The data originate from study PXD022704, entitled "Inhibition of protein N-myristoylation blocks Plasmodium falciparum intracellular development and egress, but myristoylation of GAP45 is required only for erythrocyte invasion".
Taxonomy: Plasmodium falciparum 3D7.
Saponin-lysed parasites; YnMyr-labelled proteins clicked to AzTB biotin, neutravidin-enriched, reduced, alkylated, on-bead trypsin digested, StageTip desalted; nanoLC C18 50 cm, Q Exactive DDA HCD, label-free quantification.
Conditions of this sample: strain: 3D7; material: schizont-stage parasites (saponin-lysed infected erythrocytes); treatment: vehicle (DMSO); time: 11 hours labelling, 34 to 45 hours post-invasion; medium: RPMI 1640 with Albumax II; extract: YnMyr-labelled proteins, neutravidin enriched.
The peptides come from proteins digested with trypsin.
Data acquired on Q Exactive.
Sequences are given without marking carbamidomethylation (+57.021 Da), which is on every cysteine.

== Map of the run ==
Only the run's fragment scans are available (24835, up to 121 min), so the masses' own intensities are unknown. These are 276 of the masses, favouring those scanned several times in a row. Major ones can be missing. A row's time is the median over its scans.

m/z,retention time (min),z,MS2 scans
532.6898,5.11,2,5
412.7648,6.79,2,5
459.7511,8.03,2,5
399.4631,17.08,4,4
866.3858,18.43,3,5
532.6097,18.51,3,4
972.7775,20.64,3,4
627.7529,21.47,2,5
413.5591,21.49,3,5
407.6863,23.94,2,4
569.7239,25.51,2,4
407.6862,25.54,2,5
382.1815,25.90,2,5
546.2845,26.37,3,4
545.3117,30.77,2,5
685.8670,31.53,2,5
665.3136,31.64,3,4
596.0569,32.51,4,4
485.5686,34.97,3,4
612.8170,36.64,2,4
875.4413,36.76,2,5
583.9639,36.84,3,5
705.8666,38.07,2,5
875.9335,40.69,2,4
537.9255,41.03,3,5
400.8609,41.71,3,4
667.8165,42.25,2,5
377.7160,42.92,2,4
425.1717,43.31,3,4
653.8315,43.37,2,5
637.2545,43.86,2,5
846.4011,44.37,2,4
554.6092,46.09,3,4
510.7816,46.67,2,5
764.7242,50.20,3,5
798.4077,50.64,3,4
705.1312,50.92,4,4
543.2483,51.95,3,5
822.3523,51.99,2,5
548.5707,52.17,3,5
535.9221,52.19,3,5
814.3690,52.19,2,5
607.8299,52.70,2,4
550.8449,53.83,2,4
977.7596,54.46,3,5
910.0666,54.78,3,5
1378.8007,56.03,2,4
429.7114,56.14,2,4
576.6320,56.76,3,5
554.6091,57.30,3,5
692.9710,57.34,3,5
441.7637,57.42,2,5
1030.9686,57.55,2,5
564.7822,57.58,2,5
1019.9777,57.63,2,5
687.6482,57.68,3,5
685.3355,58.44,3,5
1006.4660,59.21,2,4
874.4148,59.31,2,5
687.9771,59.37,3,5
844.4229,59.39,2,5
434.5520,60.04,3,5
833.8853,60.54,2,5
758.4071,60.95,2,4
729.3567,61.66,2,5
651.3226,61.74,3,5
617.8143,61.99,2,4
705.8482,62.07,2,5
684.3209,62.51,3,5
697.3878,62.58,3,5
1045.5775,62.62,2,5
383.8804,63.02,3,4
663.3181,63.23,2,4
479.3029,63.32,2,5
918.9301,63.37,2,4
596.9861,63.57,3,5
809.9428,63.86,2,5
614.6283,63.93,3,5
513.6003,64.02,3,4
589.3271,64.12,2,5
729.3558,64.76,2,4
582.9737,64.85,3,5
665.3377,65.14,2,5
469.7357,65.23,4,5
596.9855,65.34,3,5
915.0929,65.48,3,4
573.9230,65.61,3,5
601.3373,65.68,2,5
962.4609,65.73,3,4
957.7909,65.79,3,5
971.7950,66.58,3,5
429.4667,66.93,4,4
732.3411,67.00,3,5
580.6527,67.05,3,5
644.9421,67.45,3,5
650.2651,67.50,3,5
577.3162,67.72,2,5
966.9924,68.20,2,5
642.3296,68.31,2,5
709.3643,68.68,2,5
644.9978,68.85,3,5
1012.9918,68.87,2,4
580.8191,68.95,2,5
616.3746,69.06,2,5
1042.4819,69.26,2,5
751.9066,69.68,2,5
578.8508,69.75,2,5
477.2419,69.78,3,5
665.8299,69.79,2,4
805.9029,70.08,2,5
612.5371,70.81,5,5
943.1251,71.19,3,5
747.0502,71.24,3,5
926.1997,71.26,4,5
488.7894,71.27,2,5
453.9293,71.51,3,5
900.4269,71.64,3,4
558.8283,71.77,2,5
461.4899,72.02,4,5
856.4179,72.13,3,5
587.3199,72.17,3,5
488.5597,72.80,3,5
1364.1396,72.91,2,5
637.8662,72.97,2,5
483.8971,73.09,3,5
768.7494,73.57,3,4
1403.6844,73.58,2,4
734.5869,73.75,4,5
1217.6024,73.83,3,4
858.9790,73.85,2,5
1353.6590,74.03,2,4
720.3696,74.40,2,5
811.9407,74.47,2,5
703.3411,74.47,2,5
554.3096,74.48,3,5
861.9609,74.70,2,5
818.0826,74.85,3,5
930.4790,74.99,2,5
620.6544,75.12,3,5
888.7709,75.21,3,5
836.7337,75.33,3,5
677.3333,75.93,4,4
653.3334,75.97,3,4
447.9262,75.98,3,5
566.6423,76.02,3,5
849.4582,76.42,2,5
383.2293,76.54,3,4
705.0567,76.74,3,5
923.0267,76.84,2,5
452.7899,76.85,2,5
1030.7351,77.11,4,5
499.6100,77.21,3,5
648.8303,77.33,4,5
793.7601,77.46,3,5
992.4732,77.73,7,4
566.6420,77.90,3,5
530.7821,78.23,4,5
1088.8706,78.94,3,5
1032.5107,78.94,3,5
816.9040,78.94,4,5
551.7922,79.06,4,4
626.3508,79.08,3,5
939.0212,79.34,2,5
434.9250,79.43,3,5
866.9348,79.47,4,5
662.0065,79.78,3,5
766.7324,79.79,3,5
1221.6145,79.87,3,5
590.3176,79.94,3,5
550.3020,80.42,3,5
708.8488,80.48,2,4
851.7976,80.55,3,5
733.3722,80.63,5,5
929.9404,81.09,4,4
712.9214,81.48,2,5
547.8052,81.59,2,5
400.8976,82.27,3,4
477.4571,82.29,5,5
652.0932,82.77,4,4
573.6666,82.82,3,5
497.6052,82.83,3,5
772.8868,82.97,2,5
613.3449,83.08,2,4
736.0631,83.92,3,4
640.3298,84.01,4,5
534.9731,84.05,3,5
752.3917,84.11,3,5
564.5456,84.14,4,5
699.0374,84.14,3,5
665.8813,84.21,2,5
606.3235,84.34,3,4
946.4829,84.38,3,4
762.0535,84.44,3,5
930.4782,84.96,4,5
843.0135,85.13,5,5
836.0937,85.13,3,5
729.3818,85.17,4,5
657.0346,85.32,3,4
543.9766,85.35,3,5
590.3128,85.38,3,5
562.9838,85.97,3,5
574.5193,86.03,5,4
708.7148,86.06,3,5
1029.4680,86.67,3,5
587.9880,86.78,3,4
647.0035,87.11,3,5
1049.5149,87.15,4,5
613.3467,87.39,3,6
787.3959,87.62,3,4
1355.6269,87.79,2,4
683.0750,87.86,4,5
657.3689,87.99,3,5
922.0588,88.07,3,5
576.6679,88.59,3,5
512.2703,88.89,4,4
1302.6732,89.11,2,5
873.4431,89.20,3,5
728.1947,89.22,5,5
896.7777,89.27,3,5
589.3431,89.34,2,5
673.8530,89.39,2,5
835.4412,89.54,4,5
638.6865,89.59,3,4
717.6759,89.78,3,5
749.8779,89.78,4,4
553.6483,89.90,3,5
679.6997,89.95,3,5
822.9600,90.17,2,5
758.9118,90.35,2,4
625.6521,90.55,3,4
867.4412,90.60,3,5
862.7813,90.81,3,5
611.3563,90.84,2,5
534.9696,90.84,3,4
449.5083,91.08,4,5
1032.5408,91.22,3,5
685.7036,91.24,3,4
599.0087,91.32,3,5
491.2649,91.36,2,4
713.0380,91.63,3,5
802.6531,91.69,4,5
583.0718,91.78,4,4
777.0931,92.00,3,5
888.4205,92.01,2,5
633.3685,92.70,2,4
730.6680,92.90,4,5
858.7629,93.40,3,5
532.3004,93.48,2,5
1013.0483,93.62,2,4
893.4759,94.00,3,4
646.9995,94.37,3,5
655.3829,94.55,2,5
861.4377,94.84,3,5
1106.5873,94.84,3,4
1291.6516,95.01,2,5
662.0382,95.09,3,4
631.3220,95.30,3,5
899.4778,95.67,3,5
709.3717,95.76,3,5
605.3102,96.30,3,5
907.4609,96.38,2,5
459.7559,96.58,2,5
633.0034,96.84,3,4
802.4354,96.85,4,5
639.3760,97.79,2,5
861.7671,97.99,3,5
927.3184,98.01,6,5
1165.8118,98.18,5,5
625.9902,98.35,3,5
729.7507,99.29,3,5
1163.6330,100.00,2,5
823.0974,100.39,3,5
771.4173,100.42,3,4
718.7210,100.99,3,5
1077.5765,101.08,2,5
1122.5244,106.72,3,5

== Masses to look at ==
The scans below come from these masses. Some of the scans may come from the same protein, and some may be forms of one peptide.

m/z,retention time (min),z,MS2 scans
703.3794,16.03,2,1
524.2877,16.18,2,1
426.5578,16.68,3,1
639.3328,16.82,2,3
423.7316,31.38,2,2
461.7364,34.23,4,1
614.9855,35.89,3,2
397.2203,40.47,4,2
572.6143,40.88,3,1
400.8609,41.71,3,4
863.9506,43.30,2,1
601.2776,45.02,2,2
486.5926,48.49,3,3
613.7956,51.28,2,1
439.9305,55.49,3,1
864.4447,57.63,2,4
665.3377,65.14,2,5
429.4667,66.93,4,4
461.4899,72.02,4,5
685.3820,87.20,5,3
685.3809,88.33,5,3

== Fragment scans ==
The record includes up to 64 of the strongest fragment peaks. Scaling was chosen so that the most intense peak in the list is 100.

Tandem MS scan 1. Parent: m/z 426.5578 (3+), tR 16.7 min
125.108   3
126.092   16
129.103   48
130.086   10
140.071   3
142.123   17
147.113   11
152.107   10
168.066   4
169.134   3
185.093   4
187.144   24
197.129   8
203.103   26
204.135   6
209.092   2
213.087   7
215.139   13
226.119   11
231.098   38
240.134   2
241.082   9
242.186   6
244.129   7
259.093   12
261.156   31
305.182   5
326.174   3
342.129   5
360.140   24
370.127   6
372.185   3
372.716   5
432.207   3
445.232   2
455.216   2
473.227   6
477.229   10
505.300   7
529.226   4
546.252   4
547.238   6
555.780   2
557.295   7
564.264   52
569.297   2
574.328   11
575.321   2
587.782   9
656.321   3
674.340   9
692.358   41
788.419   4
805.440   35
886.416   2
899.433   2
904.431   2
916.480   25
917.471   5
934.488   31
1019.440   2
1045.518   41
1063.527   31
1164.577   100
Labelled peaks: y_1 +K (147.113), y_2 +N (261.156), y_4 +SE (477.229), y_5 +S (564.264), y_6 +K (692.358), y_7 +I (805.440), y_8 +E (934.488), y_9 +E (1063.527), y_10 +T (1164.577), b_2 +LT (215.139), b_4 +EE (473.227), y_1-H2O (129.103), y_1-NH3 (130.086), y_2-NH3 (244.129), y_3-H2O (372.185), y_5-H2O (546.252), y_5-NH3 (547.238), y_6-H2O (674.340), y_7-NH3 (788.419), y_8-H2O (916.480), y_9-H2O (1045.518), b_2-H2O (197.129), b_3-H2O (326.174), b_4-H2O (455.216), a_2 (187.144), a_4 (445.232), internal TE-CO (203.103), internal TE-H2O (213.087), internal TE (231.098), internal EE-H2O (241.082), internal IK (242.186), internal EE (259.093), internal TEE-H2O (342.129), internal TEE (360.140), internal KSSE (432.207)
Peptide: LTEEIKSSENK (0.99)
Source protein: Merozoite surface protein 1 (MSP1, Q8I0U8)

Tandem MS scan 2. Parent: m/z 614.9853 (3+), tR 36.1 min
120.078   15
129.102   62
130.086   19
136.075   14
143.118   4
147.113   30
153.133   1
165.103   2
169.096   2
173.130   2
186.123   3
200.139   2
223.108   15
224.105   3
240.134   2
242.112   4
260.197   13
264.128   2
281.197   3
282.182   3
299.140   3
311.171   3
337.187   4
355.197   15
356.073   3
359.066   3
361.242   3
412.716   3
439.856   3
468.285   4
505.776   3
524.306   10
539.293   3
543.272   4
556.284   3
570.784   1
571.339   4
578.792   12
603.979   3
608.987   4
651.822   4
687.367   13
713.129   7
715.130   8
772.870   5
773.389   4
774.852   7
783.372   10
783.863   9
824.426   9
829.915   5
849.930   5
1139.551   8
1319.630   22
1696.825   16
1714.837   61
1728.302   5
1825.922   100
Labelled peaks: y_1 +K (147.113), y_2 +L (260.197), y_3 +T (361.242), y_4 +Y (524.306), y_5 +Y (687.367), y_6 +H (824.426), y_6^2 (412.716), y_8^2 +FN (543.272), y_12^2 (772.870), y_14 +GI (1714.837), b_2 +KG (186.123), b_10^2 (578.792), b_11 +Y (1319.630), b_14 +YTL (1696.825), y_1-H2O (129.102), y_1-NH3 (130.086), b_2-NH3 (169.096), b_3-H2O (281.197), b_3-NH3 (282.182), b_10-NH3 (1139.551), b_13-H2O^2 (783.372), b_13-NH3^2 (783.863), precursor-H2O^3 (608.987), imm. F (120.078), imm. Y (136.075)
Peptide: KGISEKDFNHYYTLK (0.99)
Source protein: Merozoite surface protein 1 (MSP1, Q8I0U8)

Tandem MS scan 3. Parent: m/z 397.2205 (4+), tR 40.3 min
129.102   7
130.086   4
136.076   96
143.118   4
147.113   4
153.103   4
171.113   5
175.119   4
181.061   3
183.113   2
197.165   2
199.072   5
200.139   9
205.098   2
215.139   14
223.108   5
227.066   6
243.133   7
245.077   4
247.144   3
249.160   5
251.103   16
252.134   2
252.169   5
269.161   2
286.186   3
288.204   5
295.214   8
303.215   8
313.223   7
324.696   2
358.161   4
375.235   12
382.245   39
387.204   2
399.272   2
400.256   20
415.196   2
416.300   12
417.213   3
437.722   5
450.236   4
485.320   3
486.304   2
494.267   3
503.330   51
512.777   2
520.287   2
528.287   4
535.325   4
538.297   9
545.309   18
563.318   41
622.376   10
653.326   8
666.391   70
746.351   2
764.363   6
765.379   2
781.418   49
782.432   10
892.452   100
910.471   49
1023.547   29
Labelled peaks: y_1 +K (147.113), y_2 +R (303.215), y_3 +L (416.300), y_4 +S (503.330), y_4^2 (252.169), y_5 +Y (666.391), y_6 +D (781.418), y_7 +E (910.471), y_8 +L (1023.547), b_2 +KA (200.139), b_3 +L (313.223), b_4 +S (400.256), b_5 +Y (563.318), y_1-H2O (129.102), y_1-NH3 (130.086), y_2-NH3 (286.186), y_3-NH3 (399.272), y_4-H2O (485.320), y_4-NH3 (486.304), y_5-H2O^2 (324.696), y_7-H2O (892.452), b_2-NH3 (183.113), b_3-H2O (295.214), b_4-H2O (382.245), b_5-H2O (545.309), a_5 (535.325), internal LE-CO (215.139), internal SY-CO (223.108), internal ED-H2O (227.066), internal LE (243.133), internal ED (245.077), internal SY (251.103), internal LED (358.161), internal YSLR (520.287), imm. Y (136.076)
Peptide: KALSYLEDYSLRK (0.99)
Source protein: Merozoite surface protein 1 (MSP1, Q8I0U8)

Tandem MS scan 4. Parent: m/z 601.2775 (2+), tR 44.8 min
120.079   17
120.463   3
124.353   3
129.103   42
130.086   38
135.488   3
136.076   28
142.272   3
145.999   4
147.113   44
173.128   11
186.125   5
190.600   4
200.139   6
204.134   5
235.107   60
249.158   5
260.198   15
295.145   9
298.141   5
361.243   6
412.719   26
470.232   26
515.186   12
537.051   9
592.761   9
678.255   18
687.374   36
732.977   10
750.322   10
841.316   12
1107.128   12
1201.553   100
Against scan 2, the neutral mass is about 641.39 Da lighter. Recurring here: scan 2's y_1, y_2, y_3, y_5 and y_6^2.
Labelled peaks: y_1 +K (147.113), y_2 +L (260.198), y_3 +T (361.243), y_5 +YY (687.374), y_6^2 +H (412.719), y_7^2 +N[+0.9840] (470.232), b_4 (515.186), b_5 +Y (678.255), b_6 +Y (841.316), y_1-H2O (129.103), y_1-NH3 (130.086), a_2 (235.107), precursor-NH3^2 (592.761), precursor (1201.553), imm. F (120.079), imm. Y (136.076)
Peptide: DFN[+0.9840]HYYTLK (0.99)
Source protein: Merozoite surface protein 1 (MSP1, Q8I0U8)

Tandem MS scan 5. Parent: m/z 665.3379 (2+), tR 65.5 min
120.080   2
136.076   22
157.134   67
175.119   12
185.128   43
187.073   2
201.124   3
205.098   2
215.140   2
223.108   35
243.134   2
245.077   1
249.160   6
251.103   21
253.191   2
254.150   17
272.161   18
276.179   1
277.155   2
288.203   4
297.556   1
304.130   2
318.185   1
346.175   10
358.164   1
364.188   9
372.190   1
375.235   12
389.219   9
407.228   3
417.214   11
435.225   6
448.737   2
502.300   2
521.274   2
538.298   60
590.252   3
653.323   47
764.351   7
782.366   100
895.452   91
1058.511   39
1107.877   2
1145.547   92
Labelled peaks: y_1 +R (175.119), y_2 +L (288.203), y_3 +S (375.235), y_4 +Y (538.298), y_5 +D (653.323), y_6 +E (782.366), y_7 +L (895.452), y_8 +Y (1058.511), y_9 +S (1145.547), b_2 +AL (185.128), b_3 +S (272.161), b_4 +Y (435.225), y_4-NH3 (521.274), y_6-H2O (764.351), b_3-H2O (254.150), b_4-H2O (417.214), a_2 (157.134), a_4 (407.228), internal LS (201.124), internal LE-CO (215.140), internal SY-CO (223.108), internal LE (243.134), internal ED (245.077), internal YL-CO (249.160), internal SY (251.103), internal YL (277.155), internal LSY-H2O (346.175), internal LED (358.164), internal LSY (364.188), imm. Y (136.076)
Peptide: ALSYLEDYSLR (0.99)
Source protein: Merozoite surface protein 1 (MSP1, Q8I0U8)

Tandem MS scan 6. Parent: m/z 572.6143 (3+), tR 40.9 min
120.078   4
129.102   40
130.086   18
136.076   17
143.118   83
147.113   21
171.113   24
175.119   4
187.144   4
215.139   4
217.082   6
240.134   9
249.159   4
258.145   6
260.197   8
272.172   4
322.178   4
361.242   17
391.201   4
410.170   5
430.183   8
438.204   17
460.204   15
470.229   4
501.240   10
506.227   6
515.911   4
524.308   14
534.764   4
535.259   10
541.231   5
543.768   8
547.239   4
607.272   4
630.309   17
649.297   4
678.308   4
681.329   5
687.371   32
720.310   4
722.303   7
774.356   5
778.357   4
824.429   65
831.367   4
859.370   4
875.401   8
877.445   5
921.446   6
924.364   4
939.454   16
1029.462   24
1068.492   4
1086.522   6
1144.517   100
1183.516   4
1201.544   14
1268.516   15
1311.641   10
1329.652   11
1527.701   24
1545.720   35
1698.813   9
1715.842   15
Relative to scan 4, this peptide measures about 514.28 Da heavier. Recurring here: scan 4's y_1, y_2, y_3, y_5 and y_7^2. Moved by the same mass: scan 4's b_4 to 1029.462 (b_9 here).
Labelled peaks: y_1 +K (147.113), y_2 +L (260.197), y_3 +T (361.242), y_4 +Y (524.308), y_5 +Y (687.371), y_6 +H (824.429), y_7 +N[+0.9840] (939.454), y_7^2 (470.229), y_8 +F (1086.522), y_8^2 (543.768), y_9 +D (1201.544), y_10 +K (1329.652), y_12 +SE (1545.720), y_12^3 (515.911), b_2 +GI (171.113), b_3 +S (258.145), b_6 +EKD (630.309), b_9 +FN[+0.9840]H (1029.462), b_11^2 +YY (678.308), y_1-H2O (129.102), y_1-NH3 (130.086), y_7-H2O (921.446), y_8-H2O^2 (534.764), y_8-NH3^2 (535.259), y_10-H2O (1311.641), y_12-H2O (1527.701), b_3-H2O (240.134), b_9-H2O^2 (506.227), b_12-NH3^2 (720.310), a_2 (143.118), internal TL-CO (187.144), internal TL (215.139), internal SE (217.082), internal SEKD (460.204), imm. F (120.078), imm. Y (136.076)
Peptide: GISEKDFN[+0.9840]HYYTLK (0.99)
Source protein: Merozoite surface protein 1 (MSP1, Q8I0U8)

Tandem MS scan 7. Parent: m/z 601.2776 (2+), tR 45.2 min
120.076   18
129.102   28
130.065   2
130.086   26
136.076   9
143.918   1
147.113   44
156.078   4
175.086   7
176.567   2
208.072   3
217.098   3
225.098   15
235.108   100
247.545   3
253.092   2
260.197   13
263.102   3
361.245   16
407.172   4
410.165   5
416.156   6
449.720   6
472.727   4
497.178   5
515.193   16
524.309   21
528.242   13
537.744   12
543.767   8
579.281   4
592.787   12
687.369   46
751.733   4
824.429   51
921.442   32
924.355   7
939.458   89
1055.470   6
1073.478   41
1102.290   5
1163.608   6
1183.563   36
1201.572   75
Same precursor as scan 4 and at about the same time. Shared peaks include scan 4's b_4, y_1, y_2, y_3 and y_5.
Labelled peaks: y_1 +K (147.113), y_2 +L (260.197), y_3 +T (361.245), y_4 +Y (524.309), y_5 +Y (687.369), y_6 +H (824.429), y_7 +N[+0.9840] (939.458), y_8^2 +F (543.767), b_2 +DF (263.102), b_4 +N[+0.9840]H (515.193), y_1-H2O (129.102), y_1-NH3 (130.086), y_7-H2O (921.442), b_4-H2O (497.178), b_7-H2O (924.355), a_2 (235.108), internal N[+0.9840]H-CO (225.098), internal N[+0.9840]H (253.092), internal N[+0.9840]HY (416.156), imm. Y (136.076)
Peptide: DFN[+0.9840]HYYTLK (0.99)
Source protein: Merozoite surface protein 1 (MSP1, Q8I0U8)

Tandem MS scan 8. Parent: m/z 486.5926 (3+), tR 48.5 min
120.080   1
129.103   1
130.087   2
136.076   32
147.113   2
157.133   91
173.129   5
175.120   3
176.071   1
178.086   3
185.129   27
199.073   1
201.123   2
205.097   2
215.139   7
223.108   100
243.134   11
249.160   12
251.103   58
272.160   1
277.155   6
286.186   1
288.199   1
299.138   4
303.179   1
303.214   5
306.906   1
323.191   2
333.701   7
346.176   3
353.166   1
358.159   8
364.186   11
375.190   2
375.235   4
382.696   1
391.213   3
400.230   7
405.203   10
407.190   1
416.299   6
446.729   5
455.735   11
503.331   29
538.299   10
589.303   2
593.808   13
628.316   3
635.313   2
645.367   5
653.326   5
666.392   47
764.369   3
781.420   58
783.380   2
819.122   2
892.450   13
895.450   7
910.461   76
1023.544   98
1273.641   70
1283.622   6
Against scan 5, this peptide measures about 128.09 Da heavier. Recurring here: scan 5's b_2 and b_3. Moved by the same mass: scan 5's y_1 to 303.214 (y_2 here), y_2 to 416.299 (y_3 here), y_3 to 503.331 (y_4 here), y_4 to 666.392 (y_5 here), y_5 to 781.420 (y_6 here).
Labelled peaks: y_1 +K (147.113), y_2 +R (303.214), y_3 +L (416.299), y_4 +S (503.331), y_5 +Y (666.392), y_5^2 (333.701), y_6 +D (781.420), y_6^2 (391.213), y_7 +E (910.461), y_7^2 (455.735), y_8 +L (1023.544), y_9^2 +Y (593.808), y_10 +S (1273.641), b_2 +AL (185.129), b_3 +S (272.160), y_1-H2O (129.103), y_1-NH3 (130.087), y_2-NH3 (286.186), y_6-NH3^2 (382.696), y_7-H2O (892.450), y_7-H2O^2 (446.729), y_10-H2O^2 (628.316), a_2 (157.133), internal LS-CO (173.129), internal LS (201.123), internal LE-CO (215.139), internal SY-CO (223.108), internal LE (243.134), internal YL-CO (249.160), internal SY (251.103), internal YL (277.155), internal LSY-H2O (346.176), internal LED (358.159), internal LSY (364.186), imm. Y (136.076)
Peptide: ALSYLEDYSLRK (0.99)
Source protein: Merozoite surface protein 1 (MSP1, Q8I0U8)

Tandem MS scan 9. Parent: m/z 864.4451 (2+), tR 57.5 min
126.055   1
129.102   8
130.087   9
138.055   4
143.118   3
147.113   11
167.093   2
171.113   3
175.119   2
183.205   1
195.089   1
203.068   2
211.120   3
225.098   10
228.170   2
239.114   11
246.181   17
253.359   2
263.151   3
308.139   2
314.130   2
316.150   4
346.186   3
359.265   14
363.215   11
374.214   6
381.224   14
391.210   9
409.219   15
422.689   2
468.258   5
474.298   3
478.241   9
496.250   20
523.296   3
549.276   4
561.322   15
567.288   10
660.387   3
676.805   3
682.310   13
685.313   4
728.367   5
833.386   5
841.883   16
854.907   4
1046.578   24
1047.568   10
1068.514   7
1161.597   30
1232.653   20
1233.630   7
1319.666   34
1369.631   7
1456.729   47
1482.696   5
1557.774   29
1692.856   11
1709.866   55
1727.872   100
Labelled peaks: y_1 +K (147.113), y_2 +V (246.181), y_3 +I (359.265), y_4 +D (474.298), y_5 +S (561.322), y_6 +V (660.387), y_10 (1046.578), y_11 +N[+0.9840] (1161.597), y_12 +A (1232.653), y_13 +S (1319.666), y_14 +H (1456.729), y_15 +T (1557.774), b_2 +GL (171.113), b_4 +TH (409.219), b_5 +S (496.250), b_6 +A (567.288), b_7 +N[+0.9840] (682.310), b_14 (1369.631), b_14^2 (685.313), b_15 +I (1482.696), y_1-H2O (129.102), y_1-NH3 (130.087), y_2-H2O (228.170), b_4-H2O (391.210), b_5-H2O (478.241), b_6-H2O (549.276), b_14-NH3^2 (676.805), a_2 (143.118), a_4 (381.224), a_5 (468.258), precursor (1727.872), internal SD (203.068), internal TH-CO (211.120), internal HS (225.098), internal TH (239.114), internal EVS (316.150)
Peptide: GLTHSAN[+0.9840]GSLEVSDIVK (0.99)
Source protein: Merozoite surface protein 1 (MSP1, Q8I0U8)

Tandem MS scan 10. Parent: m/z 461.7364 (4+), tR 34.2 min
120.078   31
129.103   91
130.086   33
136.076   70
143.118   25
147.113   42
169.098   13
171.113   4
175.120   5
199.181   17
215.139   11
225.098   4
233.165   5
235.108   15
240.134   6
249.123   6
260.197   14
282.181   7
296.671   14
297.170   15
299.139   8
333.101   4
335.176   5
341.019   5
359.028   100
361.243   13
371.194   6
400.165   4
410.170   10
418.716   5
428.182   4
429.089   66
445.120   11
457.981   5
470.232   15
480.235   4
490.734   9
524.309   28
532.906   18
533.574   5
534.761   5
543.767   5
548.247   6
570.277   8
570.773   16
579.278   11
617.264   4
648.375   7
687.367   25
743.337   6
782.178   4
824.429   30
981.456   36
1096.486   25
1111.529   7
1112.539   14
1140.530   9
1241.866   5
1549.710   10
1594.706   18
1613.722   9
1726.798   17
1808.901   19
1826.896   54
Relative to scan 2, the neutral mass is about 0.98 Da heavier. Shared peaks include that scan's y_1, y_2, y_3, y_4, y_5 and y_6. Shifted by that mass, divided by the ion's charge: that scan's b_10^2 to 579.278, y_8^2 to 543.767.
Labelled peaks: y_1 +K (147.113), y_2 +L (260.197), y_3 +T (361.243), y_4 +Y (524.309), y_5 +Y (687.367), y_6 +H (824.429), y_7^2 +N[+0.9840] (470.232), y_8^2 +F (543.767), b_10^2 (579.278), y_1-H2O (129.103), y_1-NH3 (130.086), y_8-H2O^2 (534.761), b_2-NH3 (169.098), b_3-NH3 (282.181), b_7-NH3^2 (371.194), b_10-NH3 (1140.530), b_10-H2O^2 (570.277), b_10-NH3^2 (570.773), internal YYT-H2O (410.170), internal YYT (428.182), imm. Y (136.076)
Peptide: KGISEKDFN[+0.9840]HYYTLK (0.98)
Source protein: Merozoite surface protein 1 (MSP1, Q8I0U8)

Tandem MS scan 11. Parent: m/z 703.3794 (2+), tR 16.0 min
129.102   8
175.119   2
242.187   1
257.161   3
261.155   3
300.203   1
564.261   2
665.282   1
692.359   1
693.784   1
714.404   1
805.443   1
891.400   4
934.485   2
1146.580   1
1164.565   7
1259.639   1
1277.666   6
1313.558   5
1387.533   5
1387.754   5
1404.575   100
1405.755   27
Compared with scan 1, this peptide measures about 128.09 Da heavier. Shared peaks include scan 1's y_2, y_5, y_6, y_7, y_8 and y_10.
Labelled peaks: y_2 +NK (261.155), y_5 +SSE (564.261), y_6 +K (692.359), y_7 +I (805.443), y_8 +E (934.485), y_10 +TE (1164.565), y_11 +L (1277.666), b_2 +KL (242.187), b_6 (714.404), b_11 (1259.639), y_1-H2O (129.102), precursor (1405.755)
Peptide: KLTEEIKSSENK (0.90)
Source protein: Merozoite surface protein 1 (MSP1, Q8I0U8)

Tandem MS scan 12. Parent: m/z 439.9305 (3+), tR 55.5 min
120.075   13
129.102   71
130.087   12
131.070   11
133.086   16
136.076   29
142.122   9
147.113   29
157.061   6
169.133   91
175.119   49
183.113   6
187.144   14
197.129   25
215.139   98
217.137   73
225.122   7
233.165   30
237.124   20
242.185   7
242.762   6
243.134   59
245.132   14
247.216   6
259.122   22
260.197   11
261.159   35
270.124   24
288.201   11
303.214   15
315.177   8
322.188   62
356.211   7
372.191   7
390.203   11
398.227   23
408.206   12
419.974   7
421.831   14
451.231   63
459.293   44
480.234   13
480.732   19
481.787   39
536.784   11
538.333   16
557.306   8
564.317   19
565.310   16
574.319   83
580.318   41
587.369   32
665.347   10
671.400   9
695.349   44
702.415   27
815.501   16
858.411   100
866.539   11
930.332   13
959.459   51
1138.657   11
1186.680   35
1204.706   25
Labelled peaks: y_1 +K (147.113), y_2 +L (260.197), y_4 +AQ (459.293), y_5 +N[+0.9840] (574.319), y_6 +K (702.415), y_7 +L (815.501), y_8^2 +F (481.787), y_9^2 +L (538.333), b_2 +IE (243.134), y_1-H2O (129.102), y_1-NH3 (130.087), y_2-H2O (242.185), y_10-H2O (1186.680), b_2-H2O (225.122), a_2 (215.139), internal ELF-H2O (372.191), internal ELF (390.203)
Peptide: IELFLKN[+0.9840]AQLK (0.98)
Source protein: Merozoite surface protein 1 (MSP1, Q8I0U8)

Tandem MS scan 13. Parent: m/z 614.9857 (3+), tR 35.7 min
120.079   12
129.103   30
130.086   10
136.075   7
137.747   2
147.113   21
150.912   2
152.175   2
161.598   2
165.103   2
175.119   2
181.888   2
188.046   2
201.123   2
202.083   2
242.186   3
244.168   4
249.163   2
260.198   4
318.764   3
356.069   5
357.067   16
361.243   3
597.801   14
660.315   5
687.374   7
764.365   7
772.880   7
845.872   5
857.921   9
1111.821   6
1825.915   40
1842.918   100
Same precursor as scan 2 and at about the same time. The peaks in common include that scan's y_1, y_2, y_3, y_5 and y_12^2.
Labelled peaks: y_1 +K (147.113), y_2 +L (260.198), y_3 +T (361.243), y_5 +YY (687.374), y_12^2 (772.880), y_14^2 +GI (857.921), b_11^2 (660.315), y_1-H2O (129.103), y_1-NH3 (130.086), y_2-H2O (242.186), y_12-NH3^2 (764.365), imm. F (120.079), imm. Y (136.075)
Peptide: KGISEKDFNHYYTLK (0.99)
Source protein: Merozoite surface protein 1 (MSP1, Q8I0U8)

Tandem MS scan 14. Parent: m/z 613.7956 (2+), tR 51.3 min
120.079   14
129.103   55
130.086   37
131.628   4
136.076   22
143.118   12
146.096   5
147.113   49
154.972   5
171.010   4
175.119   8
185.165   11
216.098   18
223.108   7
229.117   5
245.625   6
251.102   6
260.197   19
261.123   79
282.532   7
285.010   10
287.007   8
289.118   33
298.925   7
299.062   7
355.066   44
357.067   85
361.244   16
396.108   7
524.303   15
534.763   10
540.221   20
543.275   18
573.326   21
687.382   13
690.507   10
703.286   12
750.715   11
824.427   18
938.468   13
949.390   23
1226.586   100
Relative to scan 7, the neutral mass is about 25.04 Da heavier. The peaks in common include that scan's y_1, y_2, y_3, y_4 and y_6. Shifted by that mass: scan 7's b_4 to 540.221.
Labelled peaks: y_1 +K (147.113), y_2 +L (260.197), y_3 +T (361.244), y_4 +Y (524.303), y_6 +HY (824.427), y_7 +N (938.468), y_8^2 +F (543.275), b_2 +[+26.0157]-DF (289.118), b_4 +NH (540.221), b_5 +Y (703.286), y_1-H2O (129.103), y_1-NH3 (130.086), y_8-NH3^2 (534.763), b_7-H2O (949.390), a_2 (261.123), precursor (1226.586), imm. F (120.079), imm. Y (136.076)
Peptide: [+26.0157]-DFNHYYTLK (0.85)
Source protein: Merozoite surface protein 1 (MSP1, Q8I0U8)

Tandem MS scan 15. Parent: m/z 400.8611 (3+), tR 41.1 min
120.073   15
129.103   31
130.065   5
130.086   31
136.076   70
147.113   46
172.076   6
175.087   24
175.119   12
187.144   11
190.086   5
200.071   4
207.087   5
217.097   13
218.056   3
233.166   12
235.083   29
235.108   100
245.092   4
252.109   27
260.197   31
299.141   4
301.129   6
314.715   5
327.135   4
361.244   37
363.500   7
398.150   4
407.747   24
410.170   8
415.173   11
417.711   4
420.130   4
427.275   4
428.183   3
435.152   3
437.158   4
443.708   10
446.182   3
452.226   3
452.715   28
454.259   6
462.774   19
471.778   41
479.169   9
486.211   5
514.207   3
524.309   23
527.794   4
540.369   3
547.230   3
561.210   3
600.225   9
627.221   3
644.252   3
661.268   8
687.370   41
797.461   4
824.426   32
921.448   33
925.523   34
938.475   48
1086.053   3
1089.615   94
Relative to scan 4, this peptide measures about 0.98 Da lighter. Shared peaks include that scan's y_1, y_2, y_3 and y_5. Shifted by that mass: that scan's b_4 to 514.207.
Labelled peaks: y_1 +K (147.113), y_2 +L (260.197), y_3 +T (361.244), y_4 +Y (524.309), y_5 +Y (687.370), y_6 +H (824.426), y_7 +N (938.475), b_4 (514.207), y_1-H2O (129.103), y_1-NH3 (130.086), y_7-NH3 (921.448), b_2-H2O (245.092), a_2 (235.108), a_4 (486.211), internal NH (252.109), internal YY-CO (299.141), internal HY (301.129), internal YY (327.135), internal YYT-H2O (410.170), internal NHY (415.173), internal YYT (428.183), imm. Y (136.076)
Peptide: DFNHYYTLK (0.99)
Source protein: Merozoite surface protein 1 (MSP1, Q8I0U8)

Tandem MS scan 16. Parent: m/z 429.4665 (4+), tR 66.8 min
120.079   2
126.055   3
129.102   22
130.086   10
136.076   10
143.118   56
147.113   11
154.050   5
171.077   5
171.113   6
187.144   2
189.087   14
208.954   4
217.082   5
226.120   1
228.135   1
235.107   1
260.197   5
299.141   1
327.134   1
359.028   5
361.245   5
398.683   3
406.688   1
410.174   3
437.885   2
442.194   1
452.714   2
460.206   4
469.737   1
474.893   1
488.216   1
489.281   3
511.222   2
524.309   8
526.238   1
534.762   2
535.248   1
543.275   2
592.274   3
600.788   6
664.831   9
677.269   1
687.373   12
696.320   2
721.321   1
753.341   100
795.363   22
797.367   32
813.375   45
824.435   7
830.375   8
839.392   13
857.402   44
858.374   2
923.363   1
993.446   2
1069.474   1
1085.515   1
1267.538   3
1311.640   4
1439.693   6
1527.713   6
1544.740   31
Relative to scan 6, this peptide measures about 0.98 Da lighter. Recurring here: scan 6's b_2, y_1, y_2, y_3, y_4, y_5 and y_6. Shifted by that mass, divided by the ion's charge: that scan's y_7^2 to 469.737, y_8^2 to 543.275, y_12 to 1544.740.
Labelled peaks: y_1 +K (147.113), y_2 +L (260.197), y_3 +T (361.245), y_4 +Y (524.309), y_5 +Y (687.373), y_6 +H (824.435), y_7^2 +N (469.737), y_8^2 +F (543.275), y_9^2 +D (600.788), y_10^2 +K (664.831), y_12 +SE (1544.740), b_2 +GI (171.113), y_1-H2O (129.102), y_1-NH3 (130.086), y_8-NH3^2 (534.762), y_9-NH3^2 (592.274), y_10-NH3 (1311.640), y_11-H2O (1439.693), y_12-NH3 (1527.713), a_2 (143.118), internal SEKD (460.206), imm. F (120.079), imm. Y (136.076)
Peptide: GISEKDFNHYYTLK (0.99)
Source protein: Merozoite surface protein 1 (MSP1, Q8I0U8)

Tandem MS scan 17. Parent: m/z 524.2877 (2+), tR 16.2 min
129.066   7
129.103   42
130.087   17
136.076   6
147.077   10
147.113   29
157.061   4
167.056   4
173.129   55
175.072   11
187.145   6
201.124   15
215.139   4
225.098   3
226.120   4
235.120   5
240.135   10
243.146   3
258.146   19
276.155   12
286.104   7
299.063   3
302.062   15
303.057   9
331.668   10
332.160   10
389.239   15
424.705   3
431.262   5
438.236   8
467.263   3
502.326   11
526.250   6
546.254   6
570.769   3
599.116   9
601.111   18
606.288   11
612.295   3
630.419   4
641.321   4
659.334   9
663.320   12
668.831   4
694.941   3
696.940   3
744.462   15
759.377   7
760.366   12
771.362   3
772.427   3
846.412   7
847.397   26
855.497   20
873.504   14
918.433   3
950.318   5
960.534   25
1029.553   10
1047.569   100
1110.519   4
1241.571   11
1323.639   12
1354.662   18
Labelled peaks: y_1 +K (147.113), y_2 +E (276.155), y_3 +L (389.239), y_4 +I (502.326), y_5 +K (630.419), y_6 +N (744.462), y_7 +E (873.504), y_8 +S (960.534), b_2 +SS (175.072), b_5 +ENK (546.254), b_6 +I (659.334), b_7 +L (772.427), y_1-H2O (129.103), y_1-NH3 (130.087), y_2-H2O (258.146), y_7-H2O (855.497), b_2-H2O (157.061), b_3-H2O (286.104), b_6-H2O (641.321), a_2 (147.077), precursor (1047.569)
Peptide: SSENKILEK (0.99)
Source protein: Merozoite surface protein 1 (MSP1, Q8I0U8)

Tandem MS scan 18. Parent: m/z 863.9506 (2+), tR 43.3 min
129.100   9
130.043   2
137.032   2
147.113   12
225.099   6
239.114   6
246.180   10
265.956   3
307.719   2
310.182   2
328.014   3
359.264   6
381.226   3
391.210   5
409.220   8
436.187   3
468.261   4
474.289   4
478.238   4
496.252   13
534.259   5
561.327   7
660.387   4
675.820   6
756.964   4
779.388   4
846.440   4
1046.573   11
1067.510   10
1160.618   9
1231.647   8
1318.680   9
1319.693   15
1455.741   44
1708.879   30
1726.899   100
Relative to scan 9, the neutral mass is about 0.99 Da lighter. Shared peaks include that scan's b_5, y_1, y_2, y_3, y_4, y_5, y_6 and y_10. Shifted by that mass: scan 9's y_11 to 1160.618, y_12 to 1231.647, y_13 to 1318.680, y_14 to 1455.741.
Labelled peaks: y_1 +K (147.113), y_2 +V (246.180), y_3 +I (359.264), y_4 +D (474.289), y_5 +S (561.327), y_6 +V (660.387), y_10 (1046.573), y_11 +N (1160.618), y_12 +A (1231.647), y_13 +S (1318.680), y_14 +H (1455.741), b_4 (409.220), b_5 +S (496.252), b_11 (1067.510), b_11^2 (534.259), y_1-H2O (129.100), b_4-H2O (391.210), b_5-H2O (478.238), b_14-H2O^2 (675.820), a_4 (381.226), precursor (1726.899), internal HS (225.099), internal TH (239.114)
Peptide: GLTHSANGSLEVSDIVK (0.99)
Source protein: Merozoite surface protein 1 (MSP1, Q8I0U8)

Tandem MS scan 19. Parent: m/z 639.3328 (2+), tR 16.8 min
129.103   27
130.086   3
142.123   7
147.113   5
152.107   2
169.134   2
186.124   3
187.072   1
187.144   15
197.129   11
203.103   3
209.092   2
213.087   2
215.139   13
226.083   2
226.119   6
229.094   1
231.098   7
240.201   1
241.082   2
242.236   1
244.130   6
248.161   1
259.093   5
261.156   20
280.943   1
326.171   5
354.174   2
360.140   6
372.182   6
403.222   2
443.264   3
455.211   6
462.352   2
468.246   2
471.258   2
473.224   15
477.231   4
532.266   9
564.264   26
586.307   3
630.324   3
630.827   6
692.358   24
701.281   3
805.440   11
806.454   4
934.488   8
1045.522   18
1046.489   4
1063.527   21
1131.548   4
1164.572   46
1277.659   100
The same neutral mass as scan 1, in a different charge state and at about the same time. Recurring here: scan 1's y_2, y_4, y_5, y_6, y_7, y_8, y_9 and y_10.
Labelled peaks: y_1 +K (147.113), y_2 +N (261.156), y_4 +SE (477.231), y_5 +S (564.264), y_6 +K (692.358), y_7 +I (805.440), y_7^2 (403.222), y_8 +E (934.488), y_9 +E (1063.527), y_9^2 (532.266), y_10 +T (1164.572), b_2 +LT (215.139), b_4 +EE (473.224), b_5 +I (586.307), b_10 (1131.548), y_1-H2O (129.103), y_1-NH3 (130.086), y_2-NH3 (244.130), y_9-H2O (1045.522), b_2-H2O (197.129), b_3-H2O (326.171), b_4-H2O (455.211), a_2 (187.144), precursor-H2O^2 (630.324), precursor (1277.659), internal TE-CO (203.103), internal TE-H2O (213.087), internal TE (231.098), internal EE-H2O (241.082), internal EE (259.093), internal TEE (360.140)
Peptide: LTEEIKSSENK (0.99)
Source protein: Merozoite surface protein 1 (MSP1, Q8I0U8)

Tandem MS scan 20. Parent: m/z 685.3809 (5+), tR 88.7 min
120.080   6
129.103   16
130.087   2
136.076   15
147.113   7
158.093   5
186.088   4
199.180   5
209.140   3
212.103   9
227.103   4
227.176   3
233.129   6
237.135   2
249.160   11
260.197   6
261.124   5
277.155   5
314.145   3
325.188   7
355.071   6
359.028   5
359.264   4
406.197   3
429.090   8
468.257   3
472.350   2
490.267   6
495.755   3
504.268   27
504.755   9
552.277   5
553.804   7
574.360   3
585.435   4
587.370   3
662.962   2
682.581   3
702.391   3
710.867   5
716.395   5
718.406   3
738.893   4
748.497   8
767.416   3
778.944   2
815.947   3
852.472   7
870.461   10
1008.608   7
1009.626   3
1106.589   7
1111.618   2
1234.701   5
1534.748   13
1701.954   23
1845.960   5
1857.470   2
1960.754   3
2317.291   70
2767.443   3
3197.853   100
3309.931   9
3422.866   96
Labelled peaks: y_1 +K (147.113), y_2 +L (260.197), y_3 +V (359.264), y_4 +I (472.350), y_5 +L (585.435), y_6 +Y (748.497), y_8 +PY (1008.608), y_10 +PE (1234.701), y_14 (1701.954), y_19 (2317.291), b_2 +NA (186.088), b_3 +Q (314.145), b_8 (870.461), b_9^2 +H (504.268), b_10 +V (1106.589), b_10^2 (553.804), y_1-H2O (129.103), y_1-NH3 (130.087), b_9-NH3^2 (495.755), a_2 (158.093), precursor (3422.866), internal PNI (325.188), internal KPQN (468.257), imm. Y (136.076)
Peptide: NAQLKDSIHVPNIYKPQNKPEPYYLIVLK (0.99)
Source protein: Merozoite surface protein 1 (MSP1, Q8I0U8)

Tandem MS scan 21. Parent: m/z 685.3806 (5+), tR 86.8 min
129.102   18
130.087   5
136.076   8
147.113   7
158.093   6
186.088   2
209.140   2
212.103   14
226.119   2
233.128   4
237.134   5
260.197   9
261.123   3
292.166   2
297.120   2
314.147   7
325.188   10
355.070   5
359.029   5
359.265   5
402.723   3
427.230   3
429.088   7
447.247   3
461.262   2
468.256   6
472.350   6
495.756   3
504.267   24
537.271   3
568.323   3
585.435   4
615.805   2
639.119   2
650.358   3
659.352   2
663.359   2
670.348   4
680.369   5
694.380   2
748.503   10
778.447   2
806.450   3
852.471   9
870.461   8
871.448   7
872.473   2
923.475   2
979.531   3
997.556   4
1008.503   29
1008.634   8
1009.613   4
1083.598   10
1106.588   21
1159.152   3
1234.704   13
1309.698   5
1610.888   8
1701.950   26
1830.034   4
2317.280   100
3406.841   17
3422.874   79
The same precursor as scan 20, but 2 min earlier. Recurring here: scan 20's y_2, y_3, y_4, y_5, y_6, y_10, y_14 and y_19.
Labelled peaks: y_1 +K (147.113), y_2 +L (260.197), y_3 +V (359.265), y_4 +I (472.350), y_5 +L (585.435), y_6 +Y (748.503), y_10 (1234.704), y_14 (1701.950), y_15 +K (1830.034), y_19 (2317.280), y_19^2 (1159.152), b_2 +NA (186.088), b_3 +Q (314.147), b_4 +L (427.230), b_6 +KD (670.348), b_8 +SI (870.461), b_9^2 +H (504.267), b_10 +V (1106.588), b_12^2 +PN (659.352), y_1-H2O (129.102), y_1-NH3 (130.087), y_27-NH3^2 (1610.888), b_3-NH3 (297.120), b_8-H2O (852.471), b_9-NH3^2 (495.756), a_2 (158.093), precursor (3422.874), internal HV-CO (209.140), internal PN (212.103), internal PQ (226.119), internal PY-CO (233.128), internal HV (237.134), internal PY (261.123), internal YK (292.166), internal PNI (325.188), internal KPQN (468.256), internal PYYL (537.271), internal PYYLI (650.358), imm. Y (136.076)
Peptide: NAQLKDSIHVPNIYKPQNKPEPYYLIVLK (0.99)
Source protein: Merozoite surface protein 1 (MSP1, Q8I0U8)

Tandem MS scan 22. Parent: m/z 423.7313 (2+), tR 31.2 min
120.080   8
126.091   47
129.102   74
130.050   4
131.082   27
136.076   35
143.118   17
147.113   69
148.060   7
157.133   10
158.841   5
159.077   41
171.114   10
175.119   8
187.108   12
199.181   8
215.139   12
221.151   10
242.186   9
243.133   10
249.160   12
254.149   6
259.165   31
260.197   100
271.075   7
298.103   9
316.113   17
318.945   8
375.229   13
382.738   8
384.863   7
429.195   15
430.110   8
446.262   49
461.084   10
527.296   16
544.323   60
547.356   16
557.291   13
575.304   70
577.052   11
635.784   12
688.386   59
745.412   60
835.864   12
Labelled peaks: y_1 +K (147.113), y_2 +I (260.197), y_3 +D (375.229), y_4 +A (446.262), y_5 +E (575.304), y_6 +L (688.386), y_7 +G (745.412), b_2 +TG (159.077), y_1-H2O (129.102), y_2-H2O (242.186), y_5-H2O (557.291), b_3-H2O (254.149), a_2 (131.082), internal GL-CO (143.118), internal GL (171.114), internal LE-CO (215.139), internal LE (243.133), internal EAD-H2O (298.103), internal EAD (316.113)
Peptide: TGLEADIK (0.99)
Source protein: Merozoite surface protein 1 (MSP1, Q8I0U8)

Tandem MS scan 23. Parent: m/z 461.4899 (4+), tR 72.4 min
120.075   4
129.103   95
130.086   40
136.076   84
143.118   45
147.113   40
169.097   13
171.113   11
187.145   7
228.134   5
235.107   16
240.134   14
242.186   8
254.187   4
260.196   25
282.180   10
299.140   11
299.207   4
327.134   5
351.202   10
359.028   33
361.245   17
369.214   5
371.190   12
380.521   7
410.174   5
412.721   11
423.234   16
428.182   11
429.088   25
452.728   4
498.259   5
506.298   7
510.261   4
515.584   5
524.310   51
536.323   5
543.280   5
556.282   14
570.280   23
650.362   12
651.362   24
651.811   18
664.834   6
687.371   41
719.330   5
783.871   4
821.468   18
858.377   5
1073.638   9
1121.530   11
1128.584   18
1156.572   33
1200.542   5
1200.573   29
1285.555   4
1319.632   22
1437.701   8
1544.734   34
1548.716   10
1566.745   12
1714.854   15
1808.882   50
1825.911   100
The same neutral mass as scan 2, at another charge, but 36 min later. Recurring here: that scan's y_1, y_2, y_3, y_4, y_5, y_6^2, y_8^2 and y_14.
Labelled peaks: y_1 +K (147.113), y_2 +L (260.196), y_3 +T (361.245), y_4 +Y (524.310), y_5 +Y (687.371), y_6^2 +H (412.721), y_8^2 +FN (543.280), y_9 +D (1200.573), y_10^2 +K (664.834), y_12 +SE (1544.734), y_12^3 (515.584), y_14 +GI (1714.854), b_3 +KGI (299.207), b_9^2 (510.261), b_10 +H (1156.572), b_11 +Y (1319.632), y_1-H2O (129.103), y_1-NH3 (130.086), y_2-H2O (242.186), y_4-H2O (506.298), b_2-NH3 (169.097), b_3-NH3 (282.180), b_4-NH3 (369.214), b_5-NH3 (498.259), b_7-NH3^2 (371.190), b_10-NH3^2 (570.280), b_11-NH3^2 (651.811), b_13-NH3 (1566.745), b_13-NH3^2 (783.871), a_10 (1128.584), internal GI-CO (143.118), internal GI (171.113), internal YY-CO (299.140), internal YY (327.134), internal YYT-H2O (410.174), internal YYT (428.182), imm. Y (136.076)
Peptide: KGISEKDFNHYYTLK (0.99)
Source protein: Merozoite surface protein 1 (MSP1, Q8I0U8)

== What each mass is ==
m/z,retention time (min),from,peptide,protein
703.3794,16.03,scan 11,KLTEEIKSSENK,MSP1
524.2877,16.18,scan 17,SSENKILEK,MSP1
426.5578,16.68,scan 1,LTEEIKSSENK,MSP1
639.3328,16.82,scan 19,LTEEIKSSENK,MSP1
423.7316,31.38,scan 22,TGLEADIK,MSP1
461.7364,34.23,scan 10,KGISEKDFN[+0.9840]HYYTLK,MSP1
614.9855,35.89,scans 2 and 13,KGISEKDFNHYYTLK,MSP1
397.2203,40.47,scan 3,KALSYLEDYSLRK,MSP1
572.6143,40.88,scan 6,GISEKDFN[+0.9840]HYYTLK,MSP1
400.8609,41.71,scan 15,DFNHYYTLK,MSP1
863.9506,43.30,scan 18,GLTHSANGSLEVSDIVK,MSP1
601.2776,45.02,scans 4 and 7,DFN[+0.9840]HYYTLK,MSP1
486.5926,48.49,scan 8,ALSYLEDYSLRK,MSP1
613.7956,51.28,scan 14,[+26.0157]-DFNHYYTLK,MSP1
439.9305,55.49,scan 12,IELFLKN[+0.9840]AQLK,MSP1
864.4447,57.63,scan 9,GLTHSAN[+0.9840]GSLEVSDIVK,MSP1
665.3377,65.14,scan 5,ALSYLEDYSLR,MSP1
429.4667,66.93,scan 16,GISEKDFNHYYTLK,MSP1
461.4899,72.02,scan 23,KGISEKDFNHYYTLK,MSP1
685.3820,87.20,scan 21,NAQLKDSIHVPNIYKPQNKPEPYYLIVLK,MSP1
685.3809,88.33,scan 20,NAQLKDSIHVPNIYKPQNKPEPYYLIVLK,MSP1

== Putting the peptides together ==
- Scans 1, 2, 3, 4, 5, 6, 7, 8, 9, 10, 11, 12, 13, 14, 15, 16, 17, 18, 19, 20, 21, 22 and 23: 13 peptides of Merozoite surface protein 1 (MSP1, Q8I0U8). These scans cover residues 566-616, 620-636 and 654-688 of its 1720 residues.